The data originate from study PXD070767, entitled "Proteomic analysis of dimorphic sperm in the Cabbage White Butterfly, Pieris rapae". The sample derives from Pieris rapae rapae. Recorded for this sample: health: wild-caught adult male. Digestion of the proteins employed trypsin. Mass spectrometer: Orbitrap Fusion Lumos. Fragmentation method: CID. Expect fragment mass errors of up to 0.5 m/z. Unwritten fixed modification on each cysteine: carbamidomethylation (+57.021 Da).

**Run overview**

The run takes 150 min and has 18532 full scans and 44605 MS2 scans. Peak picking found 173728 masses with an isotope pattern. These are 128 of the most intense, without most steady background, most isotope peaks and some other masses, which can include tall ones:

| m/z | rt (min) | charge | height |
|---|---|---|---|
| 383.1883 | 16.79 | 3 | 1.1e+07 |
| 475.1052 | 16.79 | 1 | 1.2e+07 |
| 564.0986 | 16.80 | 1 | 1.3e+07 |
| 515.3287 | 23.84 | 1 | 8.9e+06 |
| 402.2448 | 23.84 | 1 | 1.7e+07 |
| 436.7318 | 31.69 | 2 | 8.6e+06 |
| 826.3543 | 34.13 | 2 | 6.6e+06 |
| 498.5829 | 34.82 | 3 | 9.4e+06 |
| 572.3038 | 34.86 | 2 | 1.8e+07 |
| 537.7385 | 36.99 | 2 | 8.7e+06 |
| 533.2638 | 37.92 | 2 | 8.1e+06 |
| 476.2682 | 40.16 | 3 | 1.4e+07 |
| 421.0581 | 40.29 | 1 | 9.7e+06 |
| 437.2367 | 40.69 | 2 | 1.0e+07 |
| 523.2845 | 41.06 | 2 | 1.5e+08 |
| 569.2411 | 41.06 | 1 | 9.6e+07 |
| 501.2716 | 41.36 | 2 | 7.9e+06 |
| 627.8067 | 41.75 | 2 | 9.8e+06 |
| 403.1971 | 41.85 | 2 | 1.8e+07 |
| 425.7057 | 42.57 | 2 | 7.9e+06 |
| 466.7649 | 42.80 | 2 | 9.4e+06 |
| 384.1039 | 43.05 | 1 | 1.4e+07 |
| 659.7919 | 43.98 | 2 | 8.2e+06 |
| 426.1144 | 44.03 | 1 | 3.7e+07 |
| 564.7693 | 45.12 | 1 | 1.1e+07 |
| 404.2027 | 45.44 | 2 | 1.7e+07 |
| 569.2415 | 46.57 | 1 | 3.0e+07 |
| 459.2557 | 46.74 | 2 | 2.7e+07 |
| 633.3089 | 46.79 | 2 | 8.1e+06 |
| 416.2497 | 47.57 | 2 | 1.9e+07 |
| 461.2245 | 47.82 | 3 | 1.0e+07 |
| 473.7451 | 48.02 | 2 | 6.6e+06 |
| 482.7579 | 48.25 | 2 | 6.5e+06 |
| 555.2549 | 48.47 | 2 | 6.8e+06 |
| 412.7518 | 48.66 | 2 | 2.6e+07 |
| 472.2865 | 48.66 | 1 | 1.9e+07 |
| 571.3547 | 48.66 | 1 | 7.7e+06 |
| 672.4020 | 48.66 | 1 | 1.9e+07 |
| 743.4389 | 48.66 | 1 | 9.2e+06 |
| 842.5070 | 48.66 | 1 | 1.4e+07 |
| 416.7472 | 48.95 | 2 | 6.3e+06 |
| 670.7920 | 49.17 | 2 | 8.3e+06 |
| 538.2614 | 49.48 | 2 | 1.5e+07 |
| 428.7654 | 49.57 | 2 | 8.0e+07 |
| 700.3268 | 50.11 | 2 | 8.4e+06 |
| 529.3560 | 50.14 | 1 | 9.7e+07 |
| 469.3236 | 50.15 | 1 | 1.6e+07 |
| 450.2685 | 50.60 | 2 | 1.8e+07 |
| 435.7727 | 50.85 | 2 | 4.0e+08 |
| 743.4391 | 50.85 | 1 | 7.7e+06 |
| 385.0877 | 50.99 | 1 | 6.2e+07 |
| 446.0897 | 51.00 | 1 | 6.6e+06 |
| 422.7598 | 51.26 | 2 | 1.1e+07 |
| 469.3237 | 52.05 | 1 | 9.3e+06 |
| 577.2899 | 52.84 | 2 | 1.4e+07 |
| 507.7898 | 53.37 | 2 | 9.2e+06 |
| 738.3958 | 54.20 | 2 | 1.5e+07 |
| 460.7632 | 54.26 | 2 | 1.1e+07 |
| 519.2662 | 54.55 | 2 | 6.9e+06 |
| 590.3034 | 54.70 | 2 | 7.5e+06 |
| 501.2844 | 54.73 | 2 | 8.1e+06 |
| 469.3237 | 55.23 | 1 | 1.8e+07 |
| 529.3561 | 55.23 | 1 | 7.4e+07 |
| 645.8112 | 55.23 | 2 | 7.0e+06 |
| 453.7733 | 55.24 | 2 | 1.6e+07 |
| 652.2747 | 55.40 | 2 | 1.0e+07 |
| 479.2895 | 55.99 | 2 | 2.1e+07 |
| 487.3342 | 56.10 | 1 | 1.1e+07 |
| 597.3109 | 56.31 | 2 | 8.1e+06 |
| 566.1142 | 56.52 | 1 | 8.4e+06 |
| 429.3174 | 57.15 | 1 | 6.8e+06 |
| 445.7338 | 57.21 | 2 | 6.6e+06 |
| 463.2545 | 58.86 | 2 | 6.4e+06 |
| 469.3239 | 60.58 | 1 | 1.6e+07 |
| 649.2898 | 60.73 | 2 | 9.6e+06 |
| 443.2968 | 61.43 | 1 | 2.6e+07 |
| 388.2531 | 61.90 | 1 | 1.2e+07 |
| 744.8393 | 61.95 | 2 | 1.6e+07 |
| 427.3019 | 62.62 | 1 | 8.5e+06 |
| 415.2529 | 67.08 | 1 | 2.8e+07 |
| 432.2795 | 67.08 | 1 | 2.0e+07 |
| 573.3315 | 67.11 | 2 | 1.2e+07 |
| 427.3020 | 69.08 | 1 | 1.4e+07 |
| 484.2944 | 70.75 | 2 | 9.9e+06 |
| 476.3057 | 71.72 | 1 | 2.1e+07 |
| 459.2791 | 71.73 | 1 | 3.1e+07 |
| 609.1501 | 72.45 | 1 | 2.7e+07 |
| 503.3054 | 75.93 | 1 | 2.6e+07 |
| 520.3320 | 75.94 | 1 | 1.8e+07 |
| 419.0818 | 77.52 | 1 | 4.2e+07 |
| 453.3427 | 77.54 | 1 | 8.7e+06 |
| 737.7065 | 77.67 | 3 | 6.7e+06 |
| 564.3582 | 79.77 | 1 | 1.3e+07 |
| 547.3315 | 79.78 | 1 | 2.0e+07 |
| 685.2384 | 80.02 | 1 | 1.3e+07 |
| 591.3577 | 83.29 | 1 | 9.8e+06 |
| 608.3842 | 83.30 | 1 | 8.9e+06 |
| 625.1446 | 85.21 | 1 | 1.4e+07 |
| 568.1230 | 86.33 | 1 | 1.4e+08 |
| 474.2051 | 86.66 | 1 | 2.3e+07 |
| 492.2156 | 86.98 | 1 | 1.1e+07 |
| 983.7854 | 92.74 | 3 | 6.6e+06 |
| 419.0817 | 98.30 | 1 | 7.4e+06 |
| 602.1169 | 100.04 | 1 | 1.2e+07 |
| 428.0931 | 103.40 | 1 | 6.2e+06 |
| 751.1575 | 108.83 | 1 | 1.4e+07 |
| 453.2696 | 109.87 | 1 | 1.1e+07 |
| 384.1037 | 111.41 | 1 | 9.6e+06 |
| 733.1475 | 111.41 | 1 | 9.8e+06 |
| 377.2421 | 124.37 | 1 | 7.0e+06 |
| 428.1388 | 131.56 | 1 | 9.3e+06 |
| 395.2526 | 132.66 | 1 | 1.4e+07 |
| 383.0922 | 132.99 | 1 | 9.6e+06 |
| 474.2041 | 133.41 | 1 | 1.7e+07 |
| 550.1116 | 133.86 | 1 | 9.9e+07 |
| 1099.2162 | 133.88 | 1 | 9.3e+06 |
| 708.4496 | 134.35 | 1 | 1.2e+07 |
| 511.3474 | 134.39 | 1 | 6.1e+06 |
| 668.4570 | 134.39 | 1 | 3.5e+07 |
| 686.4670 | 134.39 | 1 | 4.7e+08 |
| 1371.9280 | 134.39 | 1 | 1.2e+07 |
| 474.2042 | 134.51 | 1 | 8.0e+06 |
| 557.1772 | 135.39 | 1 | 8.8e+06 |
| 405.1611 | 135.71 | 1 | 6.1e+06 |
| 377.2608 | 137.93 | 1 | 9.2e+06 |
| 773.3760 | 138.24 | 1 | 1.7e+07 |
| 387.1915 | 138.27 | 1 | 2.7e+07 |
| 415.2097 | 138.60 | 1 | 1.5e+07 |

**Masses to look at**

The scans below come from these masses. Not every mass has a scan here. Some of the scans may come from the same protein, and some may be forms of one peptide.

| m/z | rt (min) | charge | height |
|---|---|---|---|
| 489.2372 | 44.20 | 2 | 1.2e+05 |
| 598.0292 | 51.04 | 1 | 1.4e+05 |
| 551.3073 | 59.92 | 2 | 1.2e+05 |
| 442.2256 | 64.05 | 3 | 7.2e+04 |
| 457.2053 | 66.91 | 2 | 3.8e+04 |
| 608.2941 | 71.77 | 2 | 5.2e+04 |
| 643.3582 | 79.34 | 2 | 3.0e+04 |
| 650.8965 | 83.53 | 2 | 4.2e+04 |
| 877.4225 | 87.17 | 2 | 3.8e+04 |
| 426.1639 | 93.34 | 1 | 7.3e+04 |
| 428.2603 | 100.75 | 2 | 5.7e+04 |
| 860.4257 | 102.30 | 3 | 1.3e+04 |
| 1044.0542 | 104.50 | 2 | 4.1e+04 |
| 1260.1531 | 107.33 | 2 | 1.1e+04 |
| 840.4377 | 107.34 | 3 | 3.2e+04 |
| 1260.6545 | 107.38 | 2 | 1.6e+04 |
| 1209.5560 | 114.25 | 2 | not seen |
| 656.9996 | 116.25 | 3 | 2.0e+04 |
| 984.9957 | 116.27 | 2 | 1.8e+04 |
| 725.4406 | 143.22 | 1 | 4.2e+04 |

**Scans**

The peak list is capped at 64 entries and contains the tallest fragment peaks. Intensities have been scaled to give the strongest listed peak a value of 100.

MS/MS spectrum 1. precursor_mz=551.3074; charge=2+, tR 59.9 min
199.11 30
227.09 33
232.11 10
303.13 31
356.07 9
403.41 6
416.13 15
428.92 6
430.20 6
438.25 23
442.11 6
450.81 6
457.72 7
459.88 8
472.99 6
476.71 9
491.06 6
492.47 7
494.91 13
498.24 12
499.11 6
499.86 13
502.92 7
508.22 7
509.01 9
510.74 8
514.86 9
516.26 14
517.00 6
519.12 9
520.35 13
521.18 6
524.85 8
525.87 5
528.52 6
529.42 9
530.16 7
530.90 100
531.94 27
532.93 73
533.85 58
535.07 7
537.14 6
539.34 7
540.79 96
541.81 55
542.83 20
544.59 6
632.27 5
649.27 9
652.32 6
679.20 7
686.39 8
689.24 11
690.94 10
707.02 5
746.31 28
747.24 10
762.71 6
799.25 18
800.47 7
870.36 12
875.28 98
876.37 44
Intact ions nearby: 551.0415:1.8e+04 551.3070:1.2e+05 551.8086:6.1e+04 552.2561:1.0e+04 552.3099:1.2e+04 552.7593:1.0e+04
Peaks accounted for: {"a2": 199.11, "b2": 227.09, "y2": 232.11, "y3": 303.13, "b3": 356.07, "y4": 416.13, "y8++": 438.25, "y9++": 494.91, "b6": 686.39, "y6": 689.24, "y7": 746.31, "y7 13C": 747.24, "b7": 799.25, "b8": 870.36, "y8": 875.28, "y8 13C": 876.37}
Best candidate: LIEGCLIAGR
Assignment confidence: almost certain, 99%
Source protein: NADH dehydrogenase [ubiquinone] flavoprotein 1, mitochondrial (PIBRA_LOCUS298, A0A9P0SGY1, Pieris brassicae)

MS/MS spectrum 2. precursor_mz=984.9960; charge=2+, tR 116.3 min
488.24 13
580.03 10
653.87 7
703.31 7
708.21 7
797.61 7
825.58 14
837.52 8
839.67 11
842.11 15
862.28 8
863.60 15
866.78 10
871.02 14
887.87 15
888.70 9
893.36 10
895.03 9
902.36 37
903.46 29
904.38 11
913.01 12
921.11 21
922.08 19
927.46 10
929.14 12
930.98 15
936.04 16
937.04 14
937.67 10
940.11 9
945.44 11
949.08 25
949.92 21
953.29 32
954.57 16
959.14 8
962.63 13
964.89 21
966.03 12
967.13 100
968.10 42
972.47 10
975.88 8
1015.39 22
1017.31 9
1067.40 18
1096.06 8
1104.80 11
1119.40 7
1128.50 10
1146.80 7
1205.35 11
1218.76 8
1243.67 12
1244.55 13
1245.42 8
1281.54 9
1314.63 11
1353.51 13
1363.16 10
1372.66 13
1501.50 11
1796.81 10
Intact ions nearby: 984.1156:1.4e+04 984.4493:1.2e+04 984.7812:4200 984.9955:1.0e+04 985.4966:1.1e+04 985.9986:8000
Peaks accounted for: {"y4": 488.24, "b5-H2O": 580.03, "b7-H2O": 708.21, "y8": 902.36, "p-H2O++": 975.88, "y9": 1015.39, "b10": 1067.40, "y10": 1128.50, "y11": 1243.67, "y12": 1314.63}
Best candidate: GYFTEGADLLDSVLDVVR
Assignment confidence: highly likely, 90%
Source protein: Tubulin beta chain (PMACD_LOCUS10921, A0A821UX18, Pieris macdunnoughi)

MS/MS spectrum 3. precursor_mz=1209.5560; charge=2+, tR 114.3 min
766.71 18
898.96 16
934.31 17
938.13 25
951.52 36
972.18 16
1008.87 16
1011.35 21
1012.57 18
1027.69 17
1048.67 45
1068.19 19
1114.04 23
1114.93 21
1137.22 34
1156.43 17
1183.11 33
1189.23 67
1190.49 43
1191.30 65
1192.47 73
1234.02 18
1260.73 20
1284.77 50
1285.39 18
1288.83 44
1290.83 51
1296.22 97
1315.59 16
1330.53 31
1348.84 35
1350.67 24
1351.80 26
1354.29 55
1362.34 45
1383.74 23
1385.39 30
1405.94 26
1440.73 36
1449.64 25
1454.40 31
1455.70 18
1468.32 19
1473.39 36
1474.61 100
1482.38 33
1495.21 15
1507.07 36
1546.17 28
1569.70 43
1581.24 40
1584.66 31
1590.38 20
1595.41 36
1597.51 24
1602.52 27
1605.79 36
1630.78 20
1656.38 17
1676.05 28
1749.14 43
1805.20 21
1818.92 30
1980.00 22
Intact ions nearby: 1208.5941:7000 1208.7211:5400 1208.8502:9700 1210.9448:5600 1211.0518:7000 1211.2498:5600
Peaks accounted for: no ion series assigned
Best candidate: unidentified

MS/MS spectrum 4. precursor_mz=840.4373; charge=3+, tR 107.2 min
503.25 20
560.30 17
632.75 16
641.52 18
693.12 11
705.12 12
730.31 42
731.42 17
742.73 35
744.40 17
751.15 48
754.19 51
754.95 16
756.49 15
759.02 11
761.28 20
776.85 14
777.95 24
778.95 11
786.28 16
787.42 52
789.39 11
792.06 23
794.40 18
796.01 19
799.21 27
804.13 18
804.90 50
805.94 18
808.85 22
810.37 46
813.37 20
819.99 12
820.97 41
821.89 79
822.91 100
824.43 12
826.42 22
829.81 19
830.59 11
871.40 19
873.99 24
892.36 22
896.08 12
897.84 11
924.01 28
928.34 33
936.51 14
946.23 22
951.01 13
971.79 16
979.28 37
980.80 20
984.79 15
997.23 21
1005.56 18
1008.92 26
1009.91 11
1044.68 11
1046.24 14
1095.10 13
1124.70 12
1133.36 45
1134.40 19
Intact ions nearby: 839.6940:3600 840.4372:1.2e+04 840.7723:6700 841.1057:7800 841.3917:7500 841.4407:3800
Peaks accounted for: {"y4": 503.25, "y5": 560.30, "y7": 730.31, "y7 13C": 731.42, "b14++": 754.19, "y8": 787.42, "y15++": 789.39, "b15++": 810.37, "b18++": 924.01, "b19++": 980.80, "b20++": 1008.92}
Best candidate: LISVIGDEDTCVGFLLGGIGEINK
Assignment confidence: highly likely, 90%
Source protein: V-type proton ATPase subunit F (PIBRA_LOCUS12180, A0A9P0TQ06, Pieris brassicae)

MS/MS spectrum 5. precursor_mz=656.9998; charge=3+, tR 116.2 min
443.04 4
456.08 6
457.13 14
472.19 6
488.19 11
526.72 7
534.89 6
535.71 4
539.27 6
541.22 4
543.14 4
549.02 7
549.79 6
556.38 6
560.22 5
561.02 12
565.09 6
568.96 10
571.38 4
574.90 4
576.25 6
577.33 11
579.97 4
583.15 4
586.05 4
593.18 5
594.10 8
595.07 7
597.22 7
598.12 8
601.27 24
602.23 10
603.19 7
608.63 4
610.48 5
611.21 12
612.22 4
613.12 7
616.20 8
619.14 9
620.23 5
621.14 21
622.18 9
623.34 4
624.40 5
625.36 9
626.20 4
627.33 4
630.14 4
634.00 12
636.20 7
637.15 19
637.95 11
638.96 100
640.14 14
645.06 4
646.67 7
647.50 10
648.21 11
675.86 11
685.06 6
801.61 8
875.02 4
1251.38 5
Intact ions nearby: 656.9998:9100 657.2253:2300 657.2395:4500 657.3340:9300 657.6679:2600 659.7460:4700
Peaks accounted for: {"y4": 488.19, "b5": 598.12, "y5": 601.27, "y5 13C": 602.23, "b6-H2O": 637.15, "b13-H2O++": 675.86, "y16++": 875.02}
Best candidate: GYFTEGADLLDSVLDVVR
Assignment confidence: highly likely, 90%
Source protein: Tubulin beta chain (PMACD_LOCUS10921, A0A821UX18, Pieris macdunnoughi)

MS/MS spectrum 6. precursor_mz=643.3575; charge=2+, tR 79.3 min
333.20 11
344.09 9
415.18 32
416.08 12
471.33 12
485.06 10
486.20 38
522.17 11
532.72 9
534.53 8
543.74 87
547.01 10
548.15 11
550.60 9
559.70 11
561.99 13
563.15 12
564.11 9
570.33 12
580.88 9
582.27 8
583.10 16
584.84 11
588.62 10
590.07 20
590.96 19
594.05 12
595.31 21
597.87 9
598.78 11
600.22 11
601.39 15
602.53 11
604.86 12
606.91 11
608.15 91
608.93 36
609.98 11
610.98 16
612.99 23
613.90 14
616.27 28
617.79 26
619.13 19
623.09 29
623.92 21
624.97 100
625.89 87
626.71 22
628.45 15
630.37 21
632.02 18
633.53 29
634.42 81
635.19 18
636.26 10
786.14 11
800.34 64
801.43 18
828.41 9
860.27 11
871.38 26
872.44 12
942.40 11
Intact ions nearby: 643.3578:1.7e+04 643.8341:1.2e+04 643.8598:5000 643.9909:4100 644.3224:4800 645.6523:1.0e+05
Peaks accounted for: {"y3": 333.20, "b3": 344.09, "b4": 415.18, "b4 13C": 416.08, "b5": 486.20, "p-H2O++": 634.42, "y8": 800.34, "y8 13C": 801.43, "y9": 871.38, "y9 13C": 872.44, "y10": 942.40}
Best candidate: (ac)-STLAAPLSVAGTR
Assignment confidence: highly likely, 95%
Source protein: T-complex protein 1 subunit alpha (PIBRA_LOCUS2338, A0A9P0X620, Pieris brassicae)

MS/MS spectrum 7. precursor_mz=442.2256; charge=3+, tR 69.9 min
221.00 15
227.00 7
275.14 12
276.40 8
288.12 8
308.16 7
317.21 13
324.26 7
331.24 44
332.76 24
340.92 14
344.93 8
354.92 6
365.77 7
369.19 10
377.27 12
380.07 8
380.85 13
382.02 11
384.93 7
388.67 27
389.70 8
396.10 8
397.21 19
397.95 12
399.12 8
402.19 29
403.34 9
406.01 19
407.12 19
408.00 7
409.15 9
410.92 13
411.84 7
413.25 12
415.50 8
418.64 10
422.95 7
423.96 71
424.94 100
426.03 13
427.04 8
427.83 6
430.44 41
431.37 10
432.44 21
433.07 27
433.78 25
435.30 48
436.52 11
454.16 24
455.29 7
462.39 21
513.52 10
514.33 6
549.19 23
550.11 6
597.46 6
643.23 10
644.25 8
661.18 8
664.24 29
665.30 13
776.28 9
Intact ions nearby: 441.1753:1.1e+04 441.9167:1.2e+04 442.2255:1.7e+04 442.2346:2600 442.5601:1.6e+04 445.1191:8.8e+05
Peaks accounted for: {"y2": 288.12, "b5++": 331.24, "y5++": 332.76, "y6++": 397.21, "y3": 402.19, "y3 13C": 403.34, "y4": 549.19, "y4 13C": 550.11, "b5": 661.18, "y5": 664.24, "y5 13C": 665.30, "b6": 776.28}
Best candidate: IRDFEDFNLR
Assignment confidence: almost certain, 99%
Source protein: Uncharacterized protein (PIBRA_LOCUS1963, A0A9P0SZU2, Pieris brassicae)

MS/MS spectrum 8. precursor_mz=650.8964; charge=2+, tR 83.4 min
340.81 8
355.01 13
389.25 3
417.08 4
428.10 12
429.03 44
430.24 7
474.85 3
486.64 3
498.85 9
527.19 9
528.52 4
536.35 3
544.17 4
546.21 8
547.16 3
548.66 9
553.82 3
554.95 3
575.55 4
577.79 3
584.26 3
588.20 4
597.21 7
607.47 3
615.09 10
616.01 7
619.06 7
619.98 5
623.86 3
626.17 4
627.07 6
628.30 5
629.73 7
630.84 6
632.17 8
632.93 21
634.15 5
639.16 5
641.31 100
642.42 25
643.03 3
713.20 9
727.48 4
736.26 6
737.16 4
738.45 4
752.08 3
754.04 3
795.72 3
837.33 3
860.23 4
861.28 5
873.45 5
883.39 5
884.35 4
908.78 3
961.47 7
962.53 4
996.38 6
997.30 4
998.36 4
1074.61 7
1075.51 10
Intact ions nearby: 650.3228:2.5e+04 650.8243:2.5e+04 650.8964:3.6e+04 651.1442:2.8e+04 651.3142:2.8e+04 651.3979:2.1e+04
Peaks accounted for: {"y4": 428.10, "y5": 527.19, "b5": 588.20, "y7": 713.20, "b8": 873.45, "y9": 961.47, "y9 13C": 962.53}
Best candidate: IILTFSVVPSPK
Assignment confidence: highly likely, 90%
Source protein: Tubulin beta chain (PMACD_LOCUS10921, A0A821UX18, Pieris macdunnoughi)

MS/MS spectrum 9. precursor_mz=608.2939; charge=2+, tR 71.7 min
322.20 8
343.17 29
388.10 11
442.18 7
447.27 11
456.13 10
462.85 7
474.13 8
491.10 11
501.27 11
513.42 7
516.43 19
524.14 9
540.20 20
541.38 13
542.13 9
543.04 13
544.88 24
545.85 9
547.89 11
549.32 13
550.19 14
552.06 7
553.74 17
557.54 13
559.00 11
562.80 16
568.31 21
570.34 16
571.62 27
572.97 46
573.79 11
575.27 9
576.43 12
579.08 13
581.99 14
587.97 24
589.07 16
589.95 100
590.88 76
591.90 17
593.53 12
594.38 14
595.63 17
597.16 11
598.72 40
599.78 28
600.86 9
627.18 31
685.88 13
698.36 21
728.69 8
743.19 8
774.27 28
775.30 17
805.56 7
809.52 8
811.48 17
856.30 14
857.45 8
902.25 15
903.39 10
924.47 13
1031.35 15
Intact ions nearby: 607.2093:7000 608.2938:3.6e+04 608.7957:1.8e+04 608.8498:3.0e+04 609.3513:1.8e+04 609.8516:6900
Peaks accounted for: {"y2": 322.20, "b4": 442.18, "y4": 540.20, "y9++": 552.06, "y5": 627.18, "y6": 774.27, "y6 13C": 775.30, "y7": 902.25, "y7 13C": 903.39, "y8": 1031.35}
Best candidate: IAEQFSSMFR
Assignment confidence: almost certain, 99%
Source protein: Tubulin beta chain (PMACD_LOCUS10921, A0A821UX18, Pieris macdunnoughi)

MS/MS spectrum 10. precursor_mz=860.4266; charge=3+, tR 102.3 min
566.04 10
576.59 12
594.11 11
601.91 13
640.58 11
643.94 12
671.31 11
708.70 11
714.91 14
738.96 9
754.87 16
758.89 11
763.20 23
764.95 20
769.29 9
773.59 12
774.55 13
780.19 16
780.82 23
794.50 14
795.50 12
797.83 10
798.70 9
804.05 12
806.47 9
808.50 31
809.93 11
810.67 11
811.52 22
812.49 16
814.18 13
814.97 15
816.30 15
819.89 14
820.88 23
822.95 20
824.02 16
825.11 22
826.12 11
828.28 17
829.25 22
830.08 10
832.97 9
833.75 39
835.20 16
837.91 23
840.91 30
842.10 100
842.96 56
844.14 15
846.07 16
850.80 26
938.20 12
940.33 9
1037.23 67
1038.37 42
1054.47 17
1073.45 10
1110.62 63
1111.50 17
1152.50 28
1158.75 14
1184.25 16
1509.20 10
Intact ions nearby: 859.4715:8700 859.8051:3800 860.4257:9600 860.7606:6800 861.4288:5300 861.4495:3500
Peaks accounted for: {"y11++": 640.58, "y14++": 810.67, "b8": 828.28, "y7-H2O": 835.20, "y8": 940.33, "y9": 1037.23, "y9 13C": 1038.37, "b10-H2O": 1054.47, "y20++": 1110.62, "y10 or b21++": 1152.50}
Best candidate: VFLPGNSLMINLQDPSFDDLSEK
Assignment confidence: highly likely, 90%
Source protein: Prohibitin (PIBRA_LOCUS1892, A0A9P0T694, Pieris brassicae)

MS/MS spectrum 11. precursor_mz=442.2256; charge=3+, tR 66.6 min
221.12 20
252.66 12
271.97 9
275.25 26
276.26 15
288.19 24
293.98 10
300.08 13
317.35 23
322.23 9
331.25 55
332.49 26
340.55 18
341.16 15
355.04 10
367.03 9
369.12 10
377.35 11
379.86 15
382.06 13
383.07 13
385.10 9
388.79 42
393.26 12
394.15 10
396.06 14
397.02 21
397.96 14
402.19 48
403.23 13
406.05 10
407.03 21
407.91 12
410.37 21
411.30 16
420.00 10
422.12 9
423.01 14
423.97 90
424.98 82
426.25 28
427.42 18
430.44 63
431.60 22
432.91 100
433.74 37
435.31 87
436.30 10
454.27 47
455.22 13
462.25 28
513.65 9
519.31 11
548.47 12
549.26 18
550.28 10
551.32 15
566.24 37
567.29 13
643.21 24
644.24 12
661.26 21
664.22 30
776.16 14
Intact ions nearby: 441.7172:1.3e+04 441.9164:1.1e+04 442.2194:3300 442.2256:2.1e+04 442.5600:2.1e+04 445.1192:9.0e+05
Same precursor as scan 7, but 3 min earlier. Shared peaks include that scan's b5, b5++, y2, y3, y4 and y5.
Peaks accounted for: {"y2": 288.19, "b5++": 331.25, "b6++": 388.79, "y3": 402.19, "y3 13C": 403.23, "b8++ or y8-H2O++": 519.31, "y4": 549.26, "b5": 661.26, "y5": 664.22}
Best candidate: IRDFEDFNLR
Assignment confidence: almost certain, 99%
Source protein: Uncharacterized protein (PIBRA_LOCUS1963, A0A9P0SZU2, Pieris brassicae)

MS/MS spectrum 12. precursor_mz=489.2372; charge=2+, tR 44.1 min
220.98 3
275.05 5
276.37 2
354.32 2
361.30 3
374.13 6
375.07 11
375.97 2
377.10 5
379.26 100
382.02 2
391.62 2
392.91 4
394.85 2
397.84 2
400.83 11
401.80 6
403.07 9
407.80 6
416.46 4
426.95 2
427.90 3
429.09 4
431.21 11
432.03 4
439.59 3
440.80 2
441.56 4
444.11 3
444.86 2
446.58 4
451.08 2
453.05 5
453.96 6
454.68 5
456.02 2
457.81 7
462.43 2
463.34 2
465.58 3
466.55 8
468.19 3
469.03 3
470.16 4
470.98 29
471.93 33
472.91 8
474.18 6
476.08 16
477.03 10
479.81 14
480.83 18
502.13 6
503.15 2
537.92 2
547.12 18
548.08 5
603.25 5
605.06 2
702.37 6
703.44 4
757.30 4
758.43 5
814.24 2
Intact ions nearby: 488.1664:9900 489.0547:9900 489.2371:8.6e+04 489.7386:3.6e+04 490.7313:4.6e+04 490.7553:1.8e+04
Peaks accounted for: {"b2": 220.98, "y7++": 379.26, "a4": 403.07, "b4": 431.21, "b4 13C": 432.03, "y4": 476.08, "b5": 502.13, "b5 13C": 503.15, "y5": 547.12, "y5 13C": 548.08, "y7": 757.30, "y8": 814.24}
Best candidate: YGPLADADR
Assignment confidence: almost certain, 98%
Source protein: NADH dehydrogenase [ubiquinone] flavoprotein 1, mitochondrial (PIBRA_LOCUS298, A0A9P0SGY1, Pieris brassicae)

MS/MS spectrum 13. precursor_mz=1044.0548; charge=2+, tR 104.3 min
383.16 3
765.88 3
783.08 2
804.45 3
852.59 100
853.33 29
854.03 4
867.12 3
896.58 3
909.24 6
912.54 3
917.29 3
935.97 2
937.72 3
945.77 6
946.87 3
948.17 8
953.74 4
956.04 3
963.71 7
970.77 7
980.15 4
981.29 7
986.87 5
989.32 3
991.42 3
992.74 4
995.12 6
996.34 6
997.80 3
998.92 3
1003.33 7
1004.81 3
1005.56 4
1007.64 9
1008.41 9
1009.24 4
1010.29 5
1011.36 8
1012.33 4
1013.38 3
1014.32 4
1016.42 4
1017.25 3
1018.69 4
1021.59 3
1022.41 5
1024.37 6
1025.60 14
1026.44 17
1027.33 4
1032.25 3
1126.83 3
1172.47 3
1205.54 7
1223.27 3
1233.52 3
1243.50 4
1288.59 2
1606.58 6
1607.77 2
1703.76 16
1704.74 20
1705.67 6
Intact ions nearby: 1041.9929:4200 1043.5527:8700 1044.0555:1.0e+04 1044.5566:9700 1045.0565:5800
Peaks accounted for: no ion series assigned
Best candidate: none found

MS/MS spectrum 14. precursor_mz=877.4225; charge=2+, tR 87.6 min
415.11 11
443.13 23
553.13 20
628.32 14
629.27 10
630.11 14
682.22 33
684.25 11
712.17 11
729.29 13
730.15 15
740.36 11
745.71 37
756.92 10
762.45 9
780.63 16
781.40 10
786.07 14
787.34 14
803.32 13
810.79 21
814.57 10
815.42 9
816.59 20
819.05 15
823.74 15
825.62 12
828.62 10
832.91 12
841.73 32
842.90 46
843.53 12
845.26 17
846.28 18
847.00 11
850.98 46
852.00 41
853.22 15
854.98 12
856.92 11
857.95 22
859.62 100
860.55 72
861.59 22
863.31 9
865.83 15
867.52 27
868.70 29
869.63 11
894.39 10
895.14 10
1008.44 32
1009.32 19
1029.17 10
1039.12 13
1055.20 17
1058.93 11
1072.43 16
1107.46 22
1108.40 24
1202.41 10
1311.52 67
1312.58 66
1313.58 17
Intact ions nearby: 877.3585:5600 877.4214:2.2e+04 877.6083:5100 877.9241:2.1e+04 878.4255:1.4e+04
Peaks accounted for: {"a4": 415.11, "b4": 443.13, "y4": 553.13, "b6-NH3": 630.11, "y5": 682.22, "b7-NH3": 729.29, "y7": 894.39, "y8": 1008.44, "y8 13C": 1009.32, "b10": 1072.43, "y9": 1107.46, "y11": 1311.52, "y11 13C": 1312.58}
Best candidate: DNNVGFVNLVENYEK
Assignment confidence: almost certain, 99%
Source protein: Uncharacterized protein (PMACD_LOCUS13817, A0A821WU86, Pieris macdunnoughi)

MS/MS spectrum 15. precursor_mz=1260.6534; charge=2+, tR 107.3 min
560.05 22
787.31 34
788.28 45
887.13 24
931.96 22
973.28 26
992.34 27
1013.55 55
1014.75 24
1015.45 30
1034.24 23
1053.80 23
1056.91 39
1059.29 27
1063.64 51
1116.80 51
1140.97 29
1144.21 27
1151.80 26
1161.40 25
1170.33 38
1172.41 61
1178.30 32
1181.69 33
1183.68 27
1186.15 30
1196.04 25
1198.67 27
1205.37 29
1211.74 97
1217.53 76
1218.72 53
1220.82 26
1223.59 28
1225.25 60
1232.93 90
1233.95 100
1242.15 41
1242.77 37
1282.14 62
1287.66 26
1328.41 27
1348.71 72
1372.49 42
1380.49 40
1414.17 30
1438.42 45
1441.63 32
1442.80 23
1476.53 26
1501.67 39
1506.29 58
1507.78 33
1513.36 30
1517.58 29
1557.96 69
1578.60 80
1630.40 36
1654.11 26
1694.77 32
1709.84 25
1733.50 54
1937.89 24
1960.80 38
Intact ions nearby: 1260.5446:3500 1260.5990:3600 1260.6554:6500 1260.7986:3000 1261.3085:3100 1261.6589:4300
Peaks accounted for: {"y5": 560.05, "y8": 787.31, "y10": 1013.55, "a10": 1015.45, "y20++": 1053.80, "y12": 1217.53, "y12 13C": 1218.72, "y14": 1476.53}
Best candidate: LISVIGDEDTCVGFLLGGIGEINK as its M+1 isotope
Assignment confidence: less likely, 30%
Lower-ranked matches: LISVIGDEDTCVGFLLGGIGEIN(deam)K [less likely, 5%]; anything else [more likely than not, 65%]
Deamidation and a 13C precursor both add about 1 Da.
Source protein: V-type proton ATPase subunit F (PIBRA_LOCUS12180, A0A9P0TQ06, Pieris brassicae), if the peptide is right

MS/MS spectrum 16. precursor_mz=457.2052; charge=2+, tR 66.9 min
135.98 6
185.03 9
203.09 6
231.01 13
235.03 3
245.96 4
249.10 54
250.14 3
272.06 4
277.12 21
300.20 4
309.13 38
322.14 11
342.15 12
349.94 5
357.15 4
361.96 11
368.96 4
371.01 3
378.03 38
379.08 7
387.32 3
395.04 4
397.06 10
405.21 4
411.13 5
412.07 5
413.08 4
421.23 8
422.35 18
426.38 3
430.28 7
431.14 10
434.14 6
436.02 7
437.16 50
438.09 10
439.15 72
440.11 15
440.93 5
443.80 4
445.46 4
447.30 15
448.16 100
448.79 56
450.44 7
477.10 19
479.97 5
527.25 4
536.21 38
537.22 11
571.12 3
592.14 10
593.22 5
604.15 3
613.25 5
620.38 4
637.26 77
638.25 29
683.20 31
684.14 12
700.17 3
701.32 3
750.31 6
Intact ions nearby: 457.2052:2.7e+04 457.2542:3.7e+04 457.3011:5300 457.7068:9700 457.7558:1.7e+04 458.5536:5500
Peaks accounted for: {"a2": 203.09, "b2": 231.01, "y2": 322.14, "y5++": 342.15, "b3": 378.03, "b3 13C": 379.08, "y3": 437.16, "y3 13C": 438.09, "p-H2O++": 448.16, "b4": 477.10, "y4": 536.21, "y4 13C": 537.22, "b5": 592.14, "b5 13C": 593.22, "y5": 683.20, "y5 13C": 684.14}
Best candidate: DDFVDFR
Assignment confidence: more likely than not, 80%
Lower-ranked matches: anything else [less likely, 20%]
Source protein: Uncharacterized protein (PMACD_LOCUS13817, A0A821WU86, Pieris macdunnoughi), if the peptide is right

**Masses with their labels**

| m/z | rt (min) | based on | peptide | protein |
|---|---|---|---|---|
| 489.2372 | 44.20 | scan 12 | YGPLADADR | NADH dehydrogenase [ubiquinone] flavoprotein 1, mitochondrial (A0A9P0SGY1) |
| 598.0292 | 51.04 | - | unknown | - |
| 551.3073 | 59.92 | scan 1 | LIEGCLIAGR | NADH dehydrogenase [ubiquinone] flavoprotein 1, mitochondrial (A0A9P0SGY1) |
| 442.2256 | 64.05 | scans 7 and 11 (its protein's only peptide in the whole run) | IRDFEDFNLR | Uncharacterized protein (A0A9P0SZU2) (rests on one peptide) |
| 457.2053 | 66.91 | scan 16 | DDFVDFR (uncertain) | Uncharacterized protein (A0A821WU86), if the peptide is right |
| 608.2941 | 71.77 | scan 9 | IAEQFSSMFR | Tubulin beta chain (A0A821UX18) |
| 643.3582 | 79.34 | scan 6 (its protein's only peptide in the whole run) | (ac)-STLAAPLSVAGTR | T-complex protein 1 subunit alpha (A0A9P0X620) (rests on one peptide) |
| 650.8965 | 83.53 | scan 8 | IILTFSVVPSPK | Tubulin beta chain (A0A821UX18) |
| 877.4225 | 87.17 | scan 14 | DNNVGFVNLVENYEK | Uncharacterized protein (A0A821WU86) |
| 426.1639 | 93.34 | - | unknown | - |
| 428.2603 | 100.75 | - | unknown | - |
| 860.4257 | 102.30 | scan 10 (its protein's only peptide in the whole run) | VFLPGNSLMINLQDPSFDDLSEK | Prohibitin (A0A9P0T694) (rests on one peptide) |
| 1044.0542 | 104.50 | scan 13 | unknown | - |
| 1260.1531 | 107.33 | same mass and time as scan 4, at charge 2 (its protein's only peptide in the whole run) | LISVIGDEDTCVGFLLGGIGEINK | V-type proton ATPase subunit F (A0A9P0TQ06) (rests on one peptide) |
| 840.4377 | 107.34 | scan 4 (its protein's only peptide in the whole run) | LISVIGDEDTCVGFLLGGIGEINK | V-type proton ATPase subunit F (A0A9P0TQ06) (rests on one peptide) |
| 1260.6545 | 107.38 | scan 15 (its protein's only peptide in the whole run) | LISVIGDEDTCVGFLLGGIGEINK as its M+1 isotope (only a guess) | V-type proton ATPase subunit F (A0A9P0TQ06), if the peptide is right (rests on one peptide) |
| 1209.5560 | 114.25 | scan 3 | unknown | - |
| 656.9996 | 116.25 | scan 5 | GYFTEGADLLDSVLDVVR | Tubulin beta chain (A0A821UX18) |
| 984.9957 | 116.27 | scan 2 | GYFTEGADLLDSVLDVVR | Tubulin beta chain (A0A821UX18) |
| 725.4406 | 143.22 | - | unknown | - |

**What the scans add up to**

- Scans 1 and 12: 2 peptides of NADH dehydrogenase [ubiquinone] flavoprotein 1, mitochondrial (PIBRA_LOCUS298, A0A9P0SGY1, Pieris brassicae). These scans cover residues 43-51 and 149-158 of its 477 residues.
- Scans 2, 5, 8 and 9: 3 peptides of Tubulin beta chain (PMACD_LOCUS10921, A0A821UX18, Pieris macdunnoughi). These scans cover residues 104-121, 163-174 and 381-390 of its 449 residues.